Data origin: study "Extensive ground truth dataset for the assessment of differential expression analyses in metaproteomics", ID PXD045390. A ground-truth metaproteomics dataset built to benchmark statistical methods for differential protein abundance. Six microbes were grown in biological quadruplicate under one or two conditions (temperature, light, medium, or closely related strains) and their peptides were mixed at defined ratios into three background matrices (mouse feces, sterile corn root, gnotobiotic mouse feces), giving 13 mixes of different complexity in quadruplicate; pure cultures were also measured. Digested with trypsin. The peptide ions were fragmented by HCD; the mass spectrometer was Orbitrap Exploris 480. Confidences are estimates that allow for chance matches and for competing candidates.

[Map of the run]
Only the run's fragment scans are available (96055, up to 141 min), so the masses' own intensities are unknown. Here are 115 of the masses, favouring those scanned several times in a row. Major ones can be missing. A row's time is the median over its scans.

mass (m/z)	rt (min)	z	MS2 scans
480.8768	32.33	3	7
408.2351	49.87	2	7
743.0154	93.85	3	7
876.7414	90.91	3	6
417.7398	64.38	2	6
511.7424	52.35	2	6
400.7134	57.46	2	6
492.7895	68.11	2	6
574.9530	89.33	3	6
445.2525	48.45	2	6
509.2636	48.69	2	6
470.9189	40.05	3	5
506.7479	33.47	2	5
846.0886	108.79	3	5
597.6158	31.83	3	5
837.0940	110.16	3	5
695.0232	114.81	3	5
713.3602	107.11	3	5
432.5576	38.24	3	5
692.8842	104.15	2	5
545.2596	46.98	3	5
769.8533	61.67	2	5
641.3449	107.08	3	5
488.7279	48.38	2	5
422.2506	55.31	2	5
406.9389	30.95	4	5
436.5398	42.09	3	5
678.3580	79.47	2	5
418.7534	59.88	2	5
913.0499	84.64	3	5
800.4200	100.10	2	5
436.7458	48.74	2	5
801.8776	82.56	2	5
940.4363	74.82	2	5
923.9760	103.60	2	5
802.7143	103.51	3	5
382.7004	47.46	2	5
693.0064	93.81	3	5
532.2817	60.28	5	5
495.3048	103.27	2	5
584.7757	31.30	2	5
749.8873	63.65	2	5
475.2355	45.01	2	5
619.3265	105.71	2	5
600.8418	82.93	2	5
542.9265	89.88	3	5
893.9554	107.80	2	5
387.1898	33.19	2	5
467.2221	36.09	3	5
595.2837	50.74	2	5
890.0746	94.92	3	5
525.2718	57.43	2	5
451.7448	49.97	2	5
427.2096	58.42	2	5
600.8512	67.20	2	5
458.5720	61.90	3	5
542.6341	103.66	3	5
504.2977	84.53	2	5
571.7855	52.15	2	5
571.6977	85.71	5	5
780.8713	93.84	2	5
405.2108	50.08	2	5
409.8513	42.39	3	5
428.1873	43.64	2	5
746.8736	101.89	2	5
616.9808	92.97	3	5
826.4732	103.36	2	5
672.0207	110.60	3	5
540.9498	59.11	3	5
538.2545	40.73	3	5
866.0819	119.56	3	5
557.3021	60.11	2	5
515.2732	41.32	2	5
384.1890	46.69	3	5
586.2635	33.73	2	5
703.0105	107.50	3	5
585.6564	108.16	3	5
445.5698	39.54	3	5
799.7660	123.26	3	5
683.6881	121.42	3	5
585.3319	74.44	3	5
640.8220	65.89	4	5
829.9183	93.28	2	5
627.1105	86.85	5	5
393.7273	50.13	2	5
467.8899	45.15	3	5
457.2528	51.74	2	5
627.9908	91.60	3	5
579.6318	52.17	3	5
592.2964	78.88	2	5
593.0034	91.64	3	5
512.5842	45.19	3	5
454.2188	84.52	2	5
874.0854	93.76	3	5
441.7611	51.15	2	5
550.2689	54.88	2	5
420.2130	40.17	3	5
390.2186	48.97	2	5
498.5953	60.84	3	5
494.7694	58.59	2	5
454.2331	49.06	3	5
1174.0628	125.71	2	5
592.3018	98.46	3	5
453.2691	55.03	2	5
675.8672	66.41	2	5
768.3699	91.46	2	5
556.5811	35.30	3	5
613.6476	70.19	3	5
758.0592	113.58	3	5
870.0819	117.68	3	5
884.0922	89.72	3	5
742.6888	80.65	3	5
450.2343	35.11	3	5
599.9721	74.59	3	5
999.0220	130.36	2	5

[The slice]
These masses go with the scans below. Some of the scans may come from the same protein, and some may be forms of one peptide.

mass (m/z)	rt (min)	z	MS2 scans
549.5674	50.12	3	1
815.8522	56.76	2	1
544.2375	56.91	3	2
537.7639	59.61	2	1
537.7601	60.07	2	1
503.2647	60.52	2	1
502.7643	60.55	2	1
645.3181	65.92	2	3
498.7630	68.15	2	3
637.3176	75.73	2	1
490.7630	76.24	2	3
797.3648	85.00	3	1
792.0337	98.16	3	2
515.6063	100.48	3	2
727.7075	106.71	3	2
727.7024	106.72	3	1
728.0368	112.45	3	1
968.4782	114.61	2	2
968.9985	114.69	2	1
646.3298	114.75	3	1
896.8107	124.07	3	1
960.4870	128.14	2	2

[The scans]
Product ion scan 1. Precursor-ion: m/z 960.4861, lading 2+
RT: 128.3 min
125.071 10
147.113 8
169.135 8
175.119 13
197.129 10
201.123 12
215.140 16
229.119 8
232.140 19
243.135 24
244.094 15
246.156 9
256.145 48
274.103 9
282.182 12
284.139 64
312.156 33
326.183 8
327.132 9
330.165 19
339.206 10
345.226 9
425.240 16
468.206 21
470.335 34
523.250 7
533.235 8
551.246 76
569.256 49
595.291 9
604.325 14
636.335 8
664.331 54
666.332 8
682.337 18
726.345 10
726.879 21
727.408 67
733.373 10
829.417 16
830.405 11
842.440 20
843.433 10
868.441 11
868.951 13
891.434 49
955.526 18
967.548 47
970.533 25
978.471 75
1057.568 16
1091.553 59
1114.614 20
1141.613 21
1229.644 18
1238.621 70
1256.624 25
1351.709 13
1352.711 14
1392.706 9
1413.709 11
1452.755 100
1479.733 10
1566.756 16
What it could be:
- [-17.0265]-QLGGETLFLSGTEMQLGR: 90%
Peak assignments: y13+ at 1452.755, b6-H2O+ at 551.246, y9+ at 978.471, y11+ at 1238.621, y10+ at 1091.553, b7-H2O+ at 664.331, b6+ at 569.256, y8+ at 891.434, y13++ at 726.879, b5+ at 468.206, y2+ at 232.140, b7+ at 682.337, TL internal at 215.140, b8+ at 829.417, GGE internal at 244.094, y12+ M+1 at 1352.711, y5+ at 604.325, y12+ at 1351.709, y1+ at 175.119, LS internal at 201.123, y6+ at 733.373, a2+ at 197.129, y3+ at 345.226

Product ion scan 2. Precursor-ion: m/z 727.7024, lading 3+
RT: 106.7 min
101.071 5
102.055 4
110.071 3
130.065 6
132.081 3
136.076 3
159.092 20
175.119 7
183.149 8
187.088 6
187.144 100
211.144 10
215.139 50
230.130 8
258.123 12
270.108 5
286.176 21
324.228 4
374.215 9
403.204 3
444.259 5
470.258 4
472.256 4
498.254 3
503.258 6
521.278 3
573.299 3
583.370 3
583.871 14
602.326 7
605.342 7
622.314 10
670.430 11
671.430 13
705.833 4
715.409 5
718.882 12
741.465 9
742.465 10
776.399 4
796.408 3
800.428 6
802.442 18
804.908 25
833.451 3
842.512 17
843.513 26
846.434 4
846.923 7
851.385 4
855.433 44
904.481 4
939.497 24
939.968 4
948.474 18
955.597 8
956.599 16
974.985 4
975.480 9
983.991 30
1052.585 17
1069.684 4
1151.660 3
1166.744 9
What it could be:
- TIAWTGDGNNVLHSLVEGAAR: 99%
Peak assignments: a2+ at 187.144, b2+ at 215.139, y17++ at 855.433, y19++ at 983.991, y16++ at 804.908, y9+ at 939.497, b3+ at 286.176, immonium W at 159.092, y8+ at 802.442, y18++ at 948.474, y10+ at 1052.585, AW internal at 258.123, y14++ at 718.882, y19-NH3++ at 975.480, y4+ at 374.215, AW-CO internal at 230.130, y6+ at 602.326, y17-NH3++ at 846.923, y1+ at 175.119, y5+ at 503.258, a4+ at 444.259, y7+ at 715.409, y17-H2O++ at 846.434, y9++ at 470.258, y15++ at 776.399, immonium E at 102.055, y19-H2O++ at 974.985, b4+ at 472.256, immonium H at 110.071, b5+ at 573.299, y11+ at 1151.660
Further peaks fit a co-eluting peptide: ASEPLLTAPLLTAR/2 at m/z 726.92, with b5+ at 498.254, y6+ at 670.430, y7+ at 741.465, y8+ at 842.512, y9+ at 955.597

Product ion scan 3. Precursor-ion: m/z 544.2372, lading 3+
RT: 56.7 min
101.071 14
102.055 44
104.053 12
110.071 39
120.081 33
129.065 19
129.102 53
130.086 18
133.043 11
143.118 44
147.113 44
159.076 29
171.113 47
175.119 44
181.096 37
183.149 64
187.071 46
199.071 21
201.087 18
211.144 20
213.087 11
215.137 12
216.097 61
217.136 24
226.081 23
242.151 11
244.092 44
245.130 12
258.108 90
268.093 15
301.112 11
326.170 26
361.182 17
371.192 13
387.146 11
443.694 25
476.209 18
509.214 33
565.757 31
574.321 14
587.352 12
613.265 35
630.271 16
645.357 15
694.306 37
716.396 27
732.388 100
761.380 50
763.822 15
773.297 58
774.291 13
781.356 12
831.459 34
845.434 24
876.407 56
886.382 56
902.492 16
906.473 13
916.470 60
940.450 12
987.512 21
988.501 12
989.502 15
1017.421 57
What it could be:
- NEGAEIMLC[+57.0215]HDADR: 99%
Peak assignments: a2+ at 216.097, y6+ at 773.297, y8+ at 1017.421, y7+ at 886.382, b2+ at 244.092, y1+ at 175.119, immonium E at 102.055, immonium H at 110.071, y12++ at 694.306, y3++ at 181.096, y5+ at 613.265, y8++ at 509.214, y9++ at 565.757, y7++ at 443.694, b2-H2O+ at 226.081, y4+ at 476.209, y3+ at 361.182, y10++ at 630.271, GAEI internal at 371.192, immonium M at 104.053, immonium C(cam) at 133.043, b3+ at 301.112
Further peaks fit a co-eluting peptide: DAAVSALDQAK/2 at m/z 544.78, with y1+ at 147.113, b2+ at 187.071, b3+ at 258.108, y5+ at 574.321, y6+ at 645.357, y7+ at 732.388, y8+ at 831.459, y9+ at 902.492

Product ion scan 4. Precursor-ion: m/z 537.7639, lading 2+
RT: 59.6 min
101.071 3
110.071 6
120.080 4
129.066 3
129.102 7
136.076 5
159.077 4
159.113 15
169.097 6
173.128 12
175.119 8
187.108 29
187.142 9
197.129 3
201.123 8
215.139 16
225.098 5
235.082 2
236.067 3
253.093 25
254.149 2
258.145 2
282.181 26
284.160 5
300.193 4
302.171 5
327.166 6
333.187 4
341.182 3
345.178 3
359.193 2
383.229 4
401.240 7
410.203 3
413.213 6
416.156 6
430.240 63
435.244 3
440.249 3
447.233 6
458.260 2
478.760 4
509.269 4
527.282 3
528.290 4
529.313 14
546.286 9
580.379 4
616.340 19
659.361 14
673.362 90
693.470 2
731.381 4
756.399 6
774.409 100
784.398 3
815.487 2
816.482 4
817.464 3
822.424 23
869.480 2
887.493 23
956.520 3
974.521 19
What it could be:
- DHYLNWAR: 90%
Peak assignments: b2+ at 253.093, y6+ at 822.424, y5+ at 659.361, y1+ at 175.119, b3+ at 416.156, immonium H at 110.071, a2+ at 225.098, immonium Y at 136.076, b2-H2O+ at 235.082
Further peaks fit a co-eluting peptide: VSLTGSVPTGR/2 at m/z 537.30, with b2+ at 187.108, b3+ at 300.193, y3+ at 333.187, b4+ at 401.240, y4+ at 430.240, b5+ at 458.260, y5+ at 529.313, y6+ at 616.340, y7+ at 673.362, y8+ at 774.409, y9+ at 887.493, y10+ at 974.521

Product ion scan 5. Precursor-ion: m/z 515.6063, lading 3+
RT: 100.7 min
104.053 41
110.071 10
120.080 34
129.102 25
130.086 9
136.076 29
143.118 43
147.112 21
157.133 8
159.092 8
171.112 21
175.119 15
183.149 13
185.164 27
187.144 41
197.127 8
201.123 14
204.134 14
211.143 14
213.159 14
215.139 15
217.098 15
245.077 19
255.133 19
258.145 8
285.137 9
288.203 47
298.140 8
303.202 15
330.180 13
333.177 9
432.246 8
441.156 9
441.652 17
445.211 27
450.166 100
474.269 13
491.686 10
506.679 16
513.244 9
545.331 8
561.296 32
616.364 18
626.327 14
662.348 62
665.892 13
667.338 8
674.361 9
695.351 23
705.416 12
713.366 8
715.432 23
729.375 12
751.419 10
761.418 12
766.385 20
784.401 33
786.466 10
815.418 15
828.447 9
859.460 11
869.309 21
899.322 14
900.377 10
What it could be:
- HFLDLSAVTSADLR: 99%
Peak assignments: y6+ at 662.348, y2+ at 288.203, immonium F at 120.080, b7+ at 784.401, y5+ at 561.296, b6-H2O+ at 695.351, b7-H2O+ at 766.385, y1+ at 175.119, y8-NH3+ at 815.418, b5+ at 626.327, y4+ at 474.269, y7+ at 761.418, immonium H at 110.071, b4+ at 513.244, b2+ at 285.137, b6+ at 713.366, SAV internal at 258.145
Further peaks fit a co-eluting peptide: AKTELDAVVALVDAK/3 at m/z 514.96, with y1+ at 147.112, y3+ at 333.177, y4+ at 432.246, y5+ at 545.331, y6+ at 616.364, y7+ at 715.432, b7+ at 729.375, b8+ at 828.447

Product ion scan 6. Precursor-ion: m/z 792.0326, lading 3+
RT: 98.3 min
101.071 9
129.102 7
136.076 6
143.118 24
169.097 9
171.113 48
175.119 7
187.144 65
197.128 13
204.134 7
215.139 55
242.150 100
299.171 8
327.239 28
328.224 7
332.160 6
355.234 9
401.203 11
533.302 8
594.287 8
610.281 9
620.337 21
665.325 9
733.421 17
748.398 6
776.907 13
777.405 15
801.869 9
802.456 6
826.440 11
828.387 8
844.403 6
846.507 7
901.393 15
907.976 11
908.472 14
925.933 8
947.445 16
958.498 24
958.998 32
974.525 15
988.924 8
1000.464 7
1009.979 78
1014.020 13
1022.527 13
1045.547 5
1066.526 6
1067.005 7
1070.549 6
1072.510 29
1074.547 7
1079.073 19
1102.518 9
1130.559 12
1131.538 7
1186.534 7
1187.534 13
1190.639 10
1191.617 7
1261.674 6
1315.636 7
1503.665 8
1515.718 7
What it could be:
- AVAGVDC[+57.0215]VVTDTWVSMNQEHR: 99%
Peak assignments: b3+ at 242.150, b2+ at 171.113, a2+ at 143.118, y7+ at 901.393, y13++ at 801.869, immonium Q at 101.071, y12+ at 1503.665, b4+ at 299.171, y16++ at 988.924, y8+ at 1000.464, y9+ at 1186.534, y1+ at 175.119
Further peaks fit a co-eluting peptide: TLLQTYVGPHASEQILSGVTTR/3 at m/z 791.09, with b2+ at 215.139, b3+ at 328.224, y5+ at 533.302, y6+ at 620.337, y7+ at 733.421, y8+ at 846.507, y11+ at 1190.639, y12+ at 1261.674

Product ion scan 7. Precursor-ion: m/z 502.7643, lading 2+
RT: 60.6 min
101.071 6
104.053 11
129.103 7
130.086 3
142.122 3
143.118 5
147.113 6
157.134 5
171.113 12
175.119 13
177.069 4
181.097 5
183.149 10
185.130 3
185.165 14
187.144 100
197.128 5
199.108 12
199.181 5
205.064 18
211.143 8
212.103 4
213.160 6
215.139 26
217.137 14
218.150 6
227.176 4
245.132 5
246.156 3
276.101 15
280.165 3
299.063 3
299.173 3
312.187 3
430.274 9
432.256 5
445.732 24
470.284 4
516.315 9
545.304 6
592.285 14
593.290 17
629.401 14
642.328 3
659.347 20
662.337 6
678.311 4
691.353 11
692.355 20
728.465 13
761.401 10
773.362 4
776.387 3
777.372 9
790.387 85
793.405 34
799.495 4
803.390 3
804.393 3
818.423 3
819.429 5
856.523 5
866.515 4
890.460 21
What it could be:
- TIMNDALAR: 99%
Peak assignments: a2+ at 187.144, y7+ at 790.387, b2+ at 215.139, y6+ at 659.347, y1+ at 175.119, immonium M at 104.053, y4+ at 430.274, y5+ at 545.304, b2-H2O+ at 197.128, y7-NH3+ at 773.362, y2+ at 246.156

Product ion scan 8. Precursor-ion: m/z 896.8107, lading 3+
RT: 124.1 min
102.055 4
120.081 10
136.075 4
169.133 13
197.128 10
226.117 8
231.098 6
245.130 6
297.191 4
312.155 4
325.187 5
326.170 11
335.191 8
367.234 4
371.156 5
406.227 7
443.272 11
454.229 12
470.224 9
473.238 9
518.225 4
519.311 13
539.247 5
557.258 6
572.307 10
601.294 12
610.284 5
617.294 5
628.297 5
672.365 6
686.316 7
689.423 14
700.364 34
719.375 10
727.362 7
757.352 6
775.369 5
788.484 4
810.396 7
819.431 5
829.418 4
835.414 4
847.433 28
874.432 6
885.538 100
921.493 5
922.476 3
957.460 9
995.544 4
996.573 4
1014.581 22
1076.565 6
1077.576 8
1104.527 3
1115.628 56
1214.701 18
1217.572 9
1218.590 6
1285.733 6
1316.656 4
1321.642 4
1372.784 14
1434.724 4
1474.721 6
What it could be:
- GAPVEFVFPSEGVSAVTEPVGILASTK: 99%
Peak assignments: y9+ at 885.538, y11+ at 1115.628, b7+ at 700.364, b8+ at 847.433, y10+ at 1014.581, y12+ at 1214.701, y7+ at 689.423, y5+ at 519.311, PV-CO internal at 169.133, b6+ at 601.294, b5+ at 454.229, y9++ at 443.272, PVE internal at 326.170, PV internal at 197.128, PVEFVF internal at 719.375, PVEFV internal at 572.307, immonium F at 120.081, PSEGV internal at 470.224, PVEF internal at 473.238, b12+ at 1217.572, b3+ at 226.117, y3+ at 335.191, y4+ at 406.227, b15+ at 1474.721, a7+ at 672.365, FP internal at 245.130, PSEGVS internal at 557.258, y13+ at 1285.733, TE internal at 231.098, y19++ at 921.493, PSEG internal at 371.156, b4+ at 325.187, a4+ at 297.191, b13+ at 1316.656, y8+ at 788.484, y10-H2O+ at 996.573, b8-H2O+ at 829.418, immonium E at 102.055, PVGI internal at 367.234

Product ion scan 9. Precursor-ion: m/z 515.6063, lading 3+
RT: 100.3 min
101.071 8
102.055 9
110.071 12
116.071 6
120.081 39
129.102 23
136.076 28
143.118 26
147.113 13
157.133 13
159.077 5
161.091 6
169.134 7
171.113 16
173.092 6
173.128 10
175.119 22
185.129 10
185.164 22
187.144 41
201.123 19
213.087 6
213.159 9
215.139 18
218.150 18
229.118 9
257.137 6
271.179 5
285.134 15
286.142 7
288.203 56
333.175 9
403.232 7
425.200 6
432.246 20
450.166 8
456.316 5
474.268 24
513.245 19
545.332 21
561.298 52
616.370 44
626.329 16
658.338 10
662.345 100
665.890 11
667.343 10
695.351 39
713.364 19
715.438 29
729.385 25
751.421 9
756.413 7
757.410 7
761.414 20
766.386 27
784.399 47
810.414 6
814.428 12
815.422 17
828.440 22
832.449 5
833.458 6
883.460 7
The same precursor as scan 5 and at about the same time. The peaks in common include that scan's b6+, b7+, y1+, y2+, y4+, y5+, y6+ and y7+.
What it could be:
- HFLDLSAVTSADLR: 99%
Peak assignments: y6+ at 662.345, y2+ at 288.203, y5+ at 561.298, b7+ at 784.399, b6-H2O+ at 695.351, immonium F at 120.081, b7-H2O+ at 766.386, AV-CO internal at 143.118, y4+ at 474.268, y1+ at 175.119, y7+ at 761.414, LS internal at 201.123, b4+ at 513.245, b6+ at 713.364, y8-NH3+ at 815.422, b5+ at 626.329, AV internal at 171.113, b2+ at 285.134, immonium H at 110.071, LS-CO internal at 173.128, LD internal at 229.118, y3+ at 403.232, b8+ at 883.460, a2+ at 257.137, y2-NH3+ at 271.179, y8+ at 832.449, SA internal at 159.077
Further peaks fit a co-eluting peptide: AKTELDAVVALVDAK/3 at m/z 514.96, with y1+ at 147.113, y2+ at 218.150, y3+ at 333.175, y4+ at 432.246, y5+ at 545.332, y6+ at 616.370, b6+ at 658.338, y7+ at 715.438, b8+ at 828.440

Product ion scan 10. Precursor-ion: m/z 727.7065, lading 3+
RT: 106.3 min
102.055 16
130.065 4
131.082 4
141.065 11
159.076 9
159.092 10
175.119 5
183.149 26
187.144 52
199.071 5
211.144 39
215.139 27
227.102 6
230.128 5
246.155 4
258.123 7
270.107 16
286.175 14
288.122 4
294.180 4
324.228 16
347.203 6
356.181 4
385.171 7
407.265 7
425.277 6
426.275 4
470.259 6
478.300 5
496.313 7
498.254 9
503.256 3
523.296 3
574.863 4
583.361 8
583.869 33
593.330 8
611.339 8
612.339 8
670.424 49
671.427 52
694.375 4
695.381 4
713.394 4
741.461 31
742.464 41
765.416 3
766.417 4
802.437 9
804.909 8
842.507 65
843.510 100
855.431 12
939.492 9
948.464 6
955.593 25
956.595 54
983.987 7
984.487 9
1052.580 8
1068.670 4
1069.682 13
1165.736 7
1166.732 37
Same precursor as scan 2 and at about the same time. Shared peaks include scan 2's y8+, y9+, y9++, y10+, y16++, y17++, y18++ and y19++.
What it could be:
- TIAWTGDGNNVLHSLVEGAAR: 99%
Peak assignments: a2+ at 187.144, b2+ at 215.139, immonium E at 102.055, b3+ at 286.175, y17++ at 855.431, immonium W at 159.092, y19++ M+1 at 984.487, y9+ at 939.492, y8+ at 802.437, y10+ at 1052.580, y16++ at 804.909, y19++ at 983.987, y9++ at 470.259, y18++ at 948.464, y1+ at 175.119, y2+ at 246.155, y5+ at 503.256
Further peaks fit a co-eluting peptide: ASEPLLTAPLLTAR/2 at m/z 726.92, with b2+ at 159.076, y3+ at 347.203, b4+ at 385.171, b5+ at 498.254, b6+ at 611.339, y6+ at 670.424, y7+ at 741.461, y8+ at 842.507, y9+ at 955.593, y10+ at 1068.670

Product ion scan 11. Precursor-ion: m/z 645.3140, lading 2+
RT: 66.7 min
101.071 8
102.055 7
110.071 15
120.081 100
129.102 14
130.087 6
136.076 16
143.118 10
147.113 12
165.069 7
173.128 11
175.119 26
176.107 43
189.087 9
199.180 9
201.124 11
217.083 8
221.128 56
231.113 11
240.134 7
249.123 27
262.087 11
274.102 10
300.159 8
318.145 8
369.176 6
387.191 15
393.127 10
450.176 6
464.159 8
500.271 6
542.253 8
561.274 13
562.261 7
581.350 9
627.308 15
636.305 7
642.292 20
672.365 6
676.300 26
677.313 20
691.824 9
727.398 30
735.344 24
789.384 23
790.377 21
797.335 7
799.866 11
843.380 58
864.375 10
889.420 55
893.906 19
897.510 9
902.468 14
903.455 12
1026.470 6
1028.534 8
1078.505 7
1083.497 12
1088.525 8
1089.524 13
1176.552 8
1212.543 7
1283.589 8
What it could be:
- M[+15.9949]NMAVPLGSEPK: 85%
- another sequence or form: 15%
Peak assignments: y7+ at 727.398, y1-H2O+ at 129.102, y1+ at 147.113, b2+ at 262.087, b3+ at 393.127, y9+ at 897.510, y10+ at 1028.534, b4+ at 464.159, p-H2O++ at 636.305, immonium E at 102.055, y1-NH3+ at 130.087

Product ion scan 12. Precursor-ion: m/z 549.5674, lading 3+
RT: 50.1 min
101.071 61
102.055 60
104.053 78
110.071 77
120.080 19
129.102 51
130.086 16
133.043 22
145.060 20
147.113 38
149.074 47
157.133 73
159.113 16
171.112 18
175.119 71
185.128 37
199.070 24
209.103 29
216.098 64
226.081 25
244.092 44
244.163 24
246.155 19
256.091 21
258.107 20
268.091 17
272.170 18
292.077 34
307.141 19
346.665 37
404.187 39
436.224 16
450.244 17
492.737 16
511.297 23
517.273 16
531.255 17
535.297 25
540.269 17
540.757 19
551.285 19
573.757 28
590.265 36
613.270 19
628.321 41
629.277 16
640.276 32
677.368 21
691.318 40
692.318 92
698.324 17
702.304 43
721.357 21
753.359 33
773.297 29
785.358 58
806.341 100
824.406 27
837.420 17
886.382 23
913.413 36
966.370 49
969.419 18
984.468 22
Against scan 3, this peptide measures about 15.99 Da heavier. The peaks in common include scan 3's b2+, y1+, y5+, y6+ and y7+. Moved by the same mass, divided by the ion's charge: that scan's y9++ to 573.757, y12++ to 702.304.
What it could be:
- NEGAEIM[+15.9949]LC[+57.0215]HDADR: 90%
Peak assignments: immonium M at 104.053, immonium H at 110.071, y1+ at 175.119, a2+ at 216.098, immonium E at 102.055, b2+ at 244.092, y12++ at 702.304, y6+ at 773.297, y9++ at 573.757, b2-H2O+ at 226.081, y7+ at 886.382, immonium C(cam) at 133.043, EGA internal at 258.107, y5+ at 613.270, y5++ at 307.141, y8-CH4SO+ at 969.419, y10-H2O++ at 629.277

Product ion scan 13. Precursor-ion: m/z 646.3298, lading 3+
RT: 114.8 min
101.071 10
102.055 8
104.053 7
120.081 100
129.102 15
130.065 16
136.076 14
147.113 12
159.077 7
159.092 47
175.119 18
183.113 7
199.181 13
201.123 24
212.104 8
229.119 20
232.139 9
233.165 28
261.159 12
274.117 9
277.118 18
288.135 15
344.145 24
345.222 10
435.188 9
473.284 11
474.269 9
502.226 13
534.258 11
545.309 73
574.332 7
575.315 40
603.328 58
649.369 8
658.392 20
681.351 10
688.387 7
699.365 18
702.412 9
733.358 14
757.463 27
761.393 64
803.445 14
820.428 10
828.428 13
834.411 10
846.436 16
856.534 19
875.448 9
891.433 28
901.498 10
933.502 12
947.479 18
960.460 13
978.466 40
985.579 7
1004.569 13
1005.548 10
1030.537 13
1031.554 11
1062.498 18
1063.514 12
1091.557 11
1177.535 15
Against scan 1, the neutral mass is about 17.01 Da heavier. Recurring here: scan 1's y1+, y2+, y3+, y6+, y8+, y9+ and y10+. Moved by the same mass: scan 1's b8+ to 846.436.
What it could be:
- QLGGETLFLSGTEMQLGR: 99%
Peak assignments: immonium F at 120.081, y9+ at 978.466, y8+ at 891.433, b7+ at 699.365, y1+ at 175.119, b8+ at 846.436, y6+ at 733.358, b8-H2O+ at 828.428, y9-H2O+ at 960.460, y10+ at 1091.557, y4+ at 473.284, y7+ at 834.411, a1+ at 101.071, b7-H2O+ at 681.351, y3+ at 345.222, y2+ at 232.139, immonium E at 102.055, immonium M at 104.053
Further peaks fit a co-eluting peptide: GTFEVVLPPFGK/2 at m/z 645.86, with y1+ at 147.113, b2+ at 159.077, b4+ at 435.188, b5+ at 534.258, y5+ at 545.309, y6+ at 658.392, y7+ at 757.463

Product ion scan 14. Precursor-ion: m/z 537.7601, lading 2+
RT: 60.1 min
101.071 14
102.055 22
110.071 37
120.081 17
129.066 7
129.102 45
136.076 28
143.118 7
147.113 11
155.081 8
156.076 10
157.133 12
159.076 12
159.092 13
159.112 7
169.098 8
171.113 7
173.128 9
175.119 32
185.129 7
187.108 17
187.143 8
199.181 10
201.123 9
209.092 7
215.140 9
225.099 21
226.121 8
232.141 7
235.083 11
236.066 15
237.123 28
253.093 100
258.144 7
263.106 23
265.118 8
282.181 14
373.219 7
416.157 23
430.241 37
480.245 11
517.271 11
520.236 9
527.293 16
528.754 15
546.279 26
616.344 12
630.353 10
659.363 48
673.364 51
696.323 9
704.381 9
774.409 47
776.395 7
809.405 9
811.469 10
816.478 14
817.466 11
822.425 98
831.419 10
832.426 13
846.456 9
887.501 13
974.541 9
The same precursor as scan 4 and at about the same time. Recurring here: scan 4's b2+, b3+, y1+, y5+ and y6+.
What it could be:
- DHYLNWAR: 99%
Peak assignments: b2+ at 253.093, y6+ at 822.425, y5+ at 659.363, immonium H at 110.071, y1+ at 175.119, immonium Y at 136.076, y4+ at 546.279, b3+ at 416.157, a2+ at 225.099, p-H2O++ at 528.754, immonium W at 159.092, y7++ at 480.245, b2-H2O+ at 235.083
Further peaks fit a co-eluting peptide: VSLTGSVPTGR/2 at m/z 537.30, with b2+ at 187.108, y2+ at 232.141, y4+ at 430.241, y6+ at 616.344, y7+ at 673.364, y8+ at 774.409

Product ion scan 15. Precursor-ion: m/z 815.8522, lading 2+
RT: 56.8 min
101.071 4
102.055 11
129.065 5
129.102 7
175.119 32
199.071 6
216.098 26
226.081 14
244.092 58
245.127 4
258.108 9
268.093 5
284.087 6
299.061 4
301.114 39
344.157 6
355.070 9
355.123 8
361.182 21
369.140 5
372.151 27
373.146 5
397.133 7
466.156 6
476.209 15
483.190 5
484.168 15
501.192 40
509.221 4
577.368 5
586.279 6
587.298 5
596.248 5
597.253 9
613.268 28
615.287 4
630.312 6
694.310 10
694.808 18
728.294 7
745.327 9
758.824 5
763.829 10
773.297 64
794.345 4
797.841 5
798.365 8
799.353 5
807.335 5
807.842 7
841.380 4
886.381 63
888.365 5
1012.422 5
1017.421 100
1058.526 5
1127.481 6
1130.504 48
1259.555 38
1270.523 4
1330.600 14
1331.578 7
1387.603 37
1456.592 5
The same neutral mass as scan 3, at another charge and at about the same time. Recurring here: scan 3's y3+, y4+, y5+, y6+, y7+, y8+, y8++ and y12++.
What it could be:
- NEGAEIMLC[+57.0215]HDADR: 99%
Peak assignments: y8+ at 1017.421, y6+ at 773.297, y7+ at 886.381, b2+ at 244.092, y9+ at 1130.504, b5+ at 501.192, b3+ at 301.114, y10+ at 1259.555, y12+ at 1387.603, y1+ at 175.119, y5+ at 613.268, b4+ at 372.151, a2+ at 216.098, y3+ at 361.182, b5-NH3+ at 484.168, y4+ at 476.209, y11+ at 1330.600, b2-H2O+ at 226.081, immonium E at 102.055, y12++ at 694.310, EGA internal at 258.108, b6-NH3+ at 597.253, b4-NH3+ at 355.123, p-NH3++ M+1 at 807.842, b7-NH3+ at 728.294, y3-NH3+ at 344.157, b3-NH3+ at 284.087, y5-NH3+ at 596.248, GA internal at 129.065, b13+ at 1456.592, y13++ at 758.824, p-NH3++ at 807.335, b11+ at 1270.523, b8-NH3+ at 841.380, y8++ at 509.221, GA-CO internal at 101.071

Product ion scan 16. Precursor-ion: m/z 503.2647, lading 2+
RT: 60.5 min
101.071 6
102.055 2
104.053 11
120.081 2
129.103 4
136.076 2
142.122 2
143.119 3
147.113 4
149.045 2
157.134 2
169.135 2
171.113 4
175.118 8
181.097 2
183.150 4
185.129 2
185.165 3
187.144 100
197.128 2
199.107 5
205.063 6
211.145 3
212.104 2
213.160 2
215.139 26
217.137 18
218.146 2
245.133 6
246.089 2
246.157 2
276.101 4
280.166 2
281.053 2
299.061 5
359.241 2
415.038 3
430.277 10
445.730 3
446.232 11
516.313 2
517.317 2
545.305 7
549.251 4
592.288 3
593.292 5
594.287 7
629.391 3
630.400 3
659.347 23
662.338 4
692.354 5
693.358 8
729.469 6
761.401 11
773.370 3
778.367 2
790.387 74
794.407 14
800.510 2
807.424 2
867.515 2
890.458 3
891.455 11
What it could be:
- TIMNDALAR selected as M+1: 99%
Peak assignments: a2+ at 187.144, y7+ at 790.387, b2+ at 215.139, y6+ at 659.347, IM-CO internal at 217.137, immonium M at 104.053, y4+ at 430.277, y1+ at 175.118, y5+ at 545.305, IM internal at 245.133, y3+ at 359.241, y2+ at 246.157, b2-H2O+ at 197.128, AL internal at 185.129, AL-CO internal at 157.134, MN internal at 246.089

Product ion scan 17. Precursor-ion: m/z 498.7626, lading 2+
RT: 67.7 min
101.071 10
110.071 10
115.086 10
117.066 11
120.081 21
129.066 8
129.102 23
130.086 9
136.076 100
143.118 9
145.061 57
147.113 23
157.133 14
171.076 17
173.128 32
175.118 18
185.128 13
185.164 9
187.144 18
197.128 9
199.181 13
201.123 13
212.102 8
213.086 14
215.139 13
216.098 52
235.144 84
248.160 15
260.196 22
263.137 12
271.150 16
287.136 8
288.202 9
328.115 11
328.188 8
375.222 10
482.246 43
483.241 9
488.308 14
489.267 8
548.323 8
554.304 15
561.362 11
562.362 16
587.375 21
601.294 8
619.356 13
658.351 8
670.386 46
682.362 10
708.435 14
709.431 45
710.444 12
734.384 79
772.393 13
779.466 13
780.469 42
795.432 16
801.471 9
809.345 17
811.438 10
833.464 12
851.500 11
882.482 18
What it could be:
- YVDAIM[+15.9949]IR: 99%
Peak assignments: immonium Y at 136.076, a2+ at 235.144, y6+ at 734.384, y6-CH4SO+ at 670.386, y1+ at 175.118, y5+ at 619.356, y7+ at 833.464, b2+ at 263.137, y2+ at 288.202, y4+ at 548.323
Further peaks fit a co-eluting peptide: RNPNPDDVVIDIK/3 at m/z 498.93, with y1+ at 147.113, y2+ at 260.196, b2+ at 271.150, y3+ at 375.222, b4+ at 482.246, y4+ at 488.308, y5+ at 587.375, y7+ at 801.471

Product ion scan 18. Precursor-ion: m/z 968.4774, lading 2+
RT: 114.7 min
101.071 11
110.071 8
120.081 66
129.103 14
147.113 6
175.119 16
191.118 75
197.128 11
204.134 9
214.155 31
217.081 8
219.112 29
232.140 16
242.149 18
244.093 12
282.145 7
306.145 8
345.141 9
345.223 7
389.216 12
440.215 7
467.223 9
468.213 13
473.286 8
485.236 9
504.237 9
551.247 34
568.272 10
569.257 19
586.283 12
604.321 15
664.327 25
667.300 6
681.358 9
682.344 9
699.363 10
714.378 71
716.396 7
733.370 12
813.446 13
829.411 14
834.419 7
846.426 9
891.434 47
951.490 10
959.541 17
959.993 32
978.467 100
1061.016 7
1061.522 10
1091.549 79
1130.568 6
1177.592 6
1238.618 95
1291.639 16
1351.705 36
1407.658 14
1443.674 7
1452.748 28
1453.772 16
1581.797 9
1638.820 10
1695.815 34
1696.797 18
Against scan 1, the neutral mass is about 15.98 Da heavier. The peaks in common include that scan's b5+, b6+, b7+, b8+, y1+, y2+ and y3+.
What it could be:
- [-17.0265]-QLGGETLFLSGTEM[+15.9949]QLGR: 99%
Peak assignments: immonium F at 120.081, b6-H2O+ at 551.247, b7-H2O+ at 664.327, b6+ at 569.257, y1+ at 175.119, y2+ at 232.140, b8+ at 829.411, b5+ at 468.213, immonium Q at 101.071, a2+ at 197.128, b7+ at 682.344, y4+ at 473.286, b3+ at 282.145, y3+ at 345.223, a5+ at 440.215

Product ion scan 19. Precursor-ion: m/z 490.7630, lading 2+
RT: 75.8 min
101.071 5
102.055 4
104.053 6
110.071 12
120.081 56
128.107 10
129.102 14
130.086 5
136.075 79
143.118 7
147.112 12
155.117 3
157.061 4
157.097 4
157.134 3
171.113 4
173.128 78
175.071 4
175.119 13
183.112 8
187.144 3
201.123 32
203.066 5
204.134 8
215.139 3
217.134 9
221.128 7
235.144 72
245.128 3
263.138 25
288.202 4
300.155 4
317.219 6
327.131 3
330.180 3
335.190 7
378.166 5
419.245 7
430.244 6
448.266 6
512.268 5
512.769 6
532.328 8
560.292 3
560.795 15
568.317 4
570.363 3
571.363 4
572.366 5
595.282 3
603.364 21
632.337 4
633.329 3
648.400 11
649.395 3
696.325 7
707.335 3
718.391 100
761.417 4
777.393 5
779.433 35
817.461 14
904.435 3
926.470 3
Relative to scan 17, this peptide measures about 16.00 Da lighter. Shared peaks include that scan's b2+, y1+ and y2+. Shifted by that mass: that scan's y4+ to 532.328, y5+ to 603.364, y6+ to 718.391, y7+ to 817.461.
What it could be:
- YVDAIMIR: 99%
Peak assignments: y6+ at 718.391, immonium Y at 136.075, a2+ at 235.144, b2+ at 263.138, y5+ at 603.364, y7+ at 817.461, y1+ at 175.119, y4+ at 532.328, y3+ at 419.245, immonium M at 104.053, b3+ at 378.166, y2+ at 288.202, DAI internal at 300.155, b2-H2O+ at 245.128

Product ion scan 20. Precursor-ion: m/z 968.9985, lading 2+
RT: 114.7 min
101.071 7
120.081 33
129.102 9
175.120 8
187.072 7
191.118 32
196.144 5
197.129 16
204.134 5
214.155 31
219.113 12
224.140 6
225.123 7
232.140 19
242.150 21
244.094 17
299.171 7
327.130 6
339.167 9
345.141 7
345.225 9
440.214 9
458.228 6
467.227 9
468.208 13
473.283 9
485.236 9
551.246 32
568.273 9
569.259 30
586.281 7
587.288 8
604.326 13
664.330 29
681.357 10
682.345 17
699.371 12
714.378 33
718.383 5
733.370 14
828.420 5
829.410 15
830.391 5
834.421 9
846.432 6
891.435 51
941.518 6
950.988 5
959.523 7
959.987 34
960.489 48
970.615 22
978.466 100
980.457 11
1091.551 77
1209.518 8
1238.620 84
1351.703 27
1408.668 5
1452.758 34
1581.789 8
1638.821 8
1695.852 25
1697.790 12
Same neutral mass as scan 13, in a different charge state and at about the same time. The peaks in common include that scan's y2+, y3+, y4+, y6+, y7+, y8+, y9+ and y10+.
What it could be:
- QLGGETLFLSGTEMQLGR: 99%
Peak assignments: y9+ at 978.466, y11+ at 1238.620, y10+ at 1091.551, y8+ at 891.435, p-NH3++ at 960.489, y13+ at 1452.758, p-H2O++ at 959.987, immonium F at 120.081, a2+ at 214.155, b6-NH3+ at 569.259, y12+ at 1351.703, y16+ at 1695.852, b2+ at 242.150, y2+ at 232.140, b7-NH3+ at 682.345, GGE internal at 244.094, b8-NH3+ at 829.410, y6+ at 733.370, y5+ at 604.326, b5-NH3+ at 468.208, b7+ at 699.371, b7-H2O+ at 681.357, y3+ at 345.225, b5+ at 485.236, b5-H2O+ at 467.227, y4+ at 473.283, b4-NH3+ at 339.167, y7+ at 834.421, b6-H2O+ at 568.273, y1+ at 175.120, y15+ at 1638.821, y14+ at 1581.789, GGET internal at 345.141, b2-NH3+ at 225.123, b6+ at 586.281, b9+ at 959.523, b3+ at 299.171, GE internal at 187.072, a1+ at 101.071, b8+ at 846.432, b9-H2O+ at 941.518, b2-H2O+ at 224.140, b8-H2O+ at 828.420

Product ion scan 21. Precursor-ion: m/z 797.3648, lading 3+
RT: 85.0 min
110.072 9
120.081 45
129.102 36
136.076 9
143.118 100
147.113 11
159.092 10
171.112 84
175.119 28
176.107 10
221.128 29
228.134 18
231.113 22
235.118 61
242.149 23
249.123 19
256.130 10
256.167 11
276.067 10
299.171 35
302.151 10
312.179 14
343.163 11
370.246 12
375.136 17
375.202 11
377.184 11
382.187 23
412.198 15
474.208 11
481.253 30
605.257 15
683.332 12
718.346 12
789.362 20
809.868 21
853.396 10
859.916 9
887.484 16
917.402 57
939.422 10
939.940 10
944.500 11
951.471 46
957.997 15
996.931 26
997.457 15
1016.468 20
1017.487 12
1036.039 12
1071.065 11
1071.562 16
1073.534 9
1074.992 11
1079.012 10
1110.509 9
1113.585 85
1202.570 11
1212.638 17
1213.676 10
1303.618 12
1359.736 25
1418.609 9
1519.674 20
Relative to scan 6, this peptide measures about 16.00 Da heavier. Shared peaks include that scan's b2+, b3+, b4+ and y1+. Moved by the same mass, divided by the ion's charge: that scan's y7+ to 917.402, y8+ to 1016.468, y12+ to 1519.674, y13++ to 809.868, y16++ to 996.931.
What it could be:
- AVAGVDC[+57.0215]VVTDTWVSM[+15.9949]NQEHR: 99%
Peak assignments: a2+ at 143.118, b2+ at 171.112, y7+ at 917.402, b4+ at 299.171, y1+ at 175.119, y16++ at 996.931, b3+ at 242.149, y13++ at 809.868, y12+ at 1519.674, y8+ at 1016.468, VAG internal at 228.134, VDC[+57.0215] internal at 375.136, y2+ at 312.179, y5+ at 683.332, AGVD internal at 343.163, y18++ at 1074.992, immonium W at 159.092, y15++ at 939.422, y7-CH4SO+ at 853.396, y19++ at 1110.509, immonium H at 110.072, y11+ at 1418.609

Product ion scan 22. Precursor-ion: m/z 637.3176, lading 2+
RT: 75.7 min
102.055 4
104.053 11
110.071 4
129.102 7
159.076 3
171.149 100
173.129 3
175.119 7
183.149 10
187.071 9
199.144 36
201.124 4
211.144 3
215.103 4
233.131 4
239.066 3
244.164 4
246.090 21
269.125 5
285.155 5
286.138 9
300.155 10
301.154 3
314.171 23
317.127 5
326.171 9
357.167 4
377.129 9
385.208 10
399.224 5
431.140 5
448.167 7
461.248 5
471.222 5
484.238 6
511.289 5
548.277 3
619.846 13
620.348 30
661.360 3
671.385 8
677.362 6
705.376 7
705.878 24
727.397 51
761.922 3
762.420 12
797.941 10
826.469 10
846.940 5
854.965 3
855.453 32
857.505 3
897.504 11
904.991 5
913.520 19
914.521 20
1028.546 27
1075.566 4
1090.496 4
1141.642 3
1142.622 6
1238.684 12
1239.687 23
Compared with scan 11, this peptide measures about 15.99 Da lighter. Shared peaks include scan 11's y7+, y9+ and y10+. Shifted by that mass: that scan's b2+ to 246.090, b3+ to 377.129, b4+ to 448.167.
What it could be:
- MNMAVPLGSEPK: 90%
Peak assignments: y7+ at 727.397, y10+ at 1028.546, b2+ at 246.090, y9+ at 897.504, immonium M at 104.053, y8+ at 826.469, b3+ at 377.129, b4+ at 448.167, y1-H2O+ at 129.102, PLGSE internal at 484.238, NMA internal at 317.127, b4-NH3+ at 431.140, immonium E at 102.055, y2+ at 244.164
Further peaks fit a co-eluting peptide: VVDALGNPIDGKGPINATR/3 at m/z 636.35, with y1+ at 175.119, b2+ at 199.144, b3+ at 314.171, b4+ at 385.208, y4+ at 461.248, y6+ at 671.385, y9+ at 913.520, y12+ at 1238.684

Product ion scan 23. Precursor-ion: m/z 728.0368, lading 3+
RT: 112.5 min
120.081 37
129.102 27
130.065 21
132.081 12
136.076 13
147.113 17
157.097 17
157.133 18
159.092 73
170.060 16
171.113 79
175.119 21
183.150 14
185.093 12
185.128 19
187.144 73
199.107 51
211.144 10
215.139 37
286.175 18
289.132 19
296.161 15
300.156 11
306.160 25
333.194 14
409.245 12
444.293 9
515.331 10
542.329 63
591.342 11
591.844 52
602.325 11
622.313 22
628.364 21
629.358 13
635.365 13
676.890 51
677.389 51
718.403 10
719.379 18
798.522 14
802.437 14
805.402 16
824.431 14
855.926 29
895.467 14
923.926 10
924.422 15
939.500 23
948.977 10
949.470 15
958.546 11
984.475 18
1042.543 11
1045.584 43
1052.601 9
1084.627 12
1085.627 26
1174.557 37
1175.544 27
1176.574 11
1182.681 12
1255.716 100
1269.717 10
What it could be:
- TIAWTGDGNN[+0.9840]VLHSLVEGAAR: 50%
- TIAWTGDGN[+0.9840]NVLHSLVEGAAR: 45%
These differ only in where the modification sits.
Peak assignments, taking the likeliest candidate: immonium W at 159.092, a2+ at 187.144, b2+ at 215.139, y17++ at 855.926, y9+ at 939.500, y1+ at 175.119, y14++ at 719.379, y19++ at 984.475, b3+ at 286.175, y16++ at 805.402, y8+ at 802.437, y6+ at 602.325, y18++ at 948.977, y10+ at 1052.601

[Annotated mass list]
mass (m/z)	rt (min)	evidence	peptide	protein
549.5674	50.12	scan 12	NEGAEIM[+15.9949]LC[+57.0215]HDADR	argF
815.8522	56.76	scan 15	NEGAEIMLC[+57.0215]HDADR	argF
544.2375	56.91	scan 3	NEGAEIMLC[+57.0215]HDADR	argF
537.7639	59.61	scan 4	DHYLNWAR	argF
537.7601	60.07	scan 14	DHYLNWAR	argF
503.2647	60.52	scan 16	TIMNDALAR selected as M+1	argF
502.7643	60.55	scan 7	TIMNDALAR	argF
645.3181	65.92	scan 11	M[+15.9949]NMAVPLGSEPK	argF
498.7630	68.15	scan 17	YVDAIM[+15.9949]IR	argF
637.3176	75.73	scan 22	MNMAVPLGSEPK	argF
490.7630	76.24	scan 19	YVDAIMIR	argF
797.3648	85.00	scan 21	AVAGVDC[+57.0215]VVTDTWVSM[+15.9949]NQEHR	argF
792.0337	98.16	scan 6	AVAGVDC[+57.0215]VVTDTWVSMNQEHR	argF
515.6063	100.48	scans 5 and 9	HFLDLSAVTSADLR	argF
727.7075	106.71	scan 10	TIAWTGDGNNVLHSLVEGAAR	argF
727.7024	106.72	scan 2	TIAWTGDGNNVLHSLVEGAAR	argF
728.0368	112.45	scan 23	TIAWTGDGNN[+0.9840]VLHSLVEGAAR (site uncertain)	argF
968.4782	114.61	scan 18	[-17.0265]-QLGGETLFLSGTEM[+15.9949]QLGR	argF
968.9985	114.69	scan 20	QLGGETLFLSGTEMQLGR	argF
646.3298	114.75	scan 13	QLGGETLFLSGTEMQLGR	argF
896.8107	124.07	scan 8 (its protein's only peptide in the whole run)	GAPVEFVFPSEGVSAVTEPVGILASTK	Solute-binding component of ABC transporter (Q1MEE5) (rests on one peptide)
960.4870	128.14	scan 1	[-17.0265]-QLGGETLFLSGTEMQLGR	argF

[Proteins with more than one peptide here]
- Scans 1, 2, 3, 4, 5, 6, 7, 9, 10, 11, 12, 13, 14, 15, 16, 17, 18, 19, 20, 21, 22 and 23: 9 peptides of Ornithine carbamoyltransferase (argF, Q1MLV9, Rhizobium johnstonii). These scans cover residues 5-27, 66-83, 97-104, 153-173 and 178-232 of its 304 residues.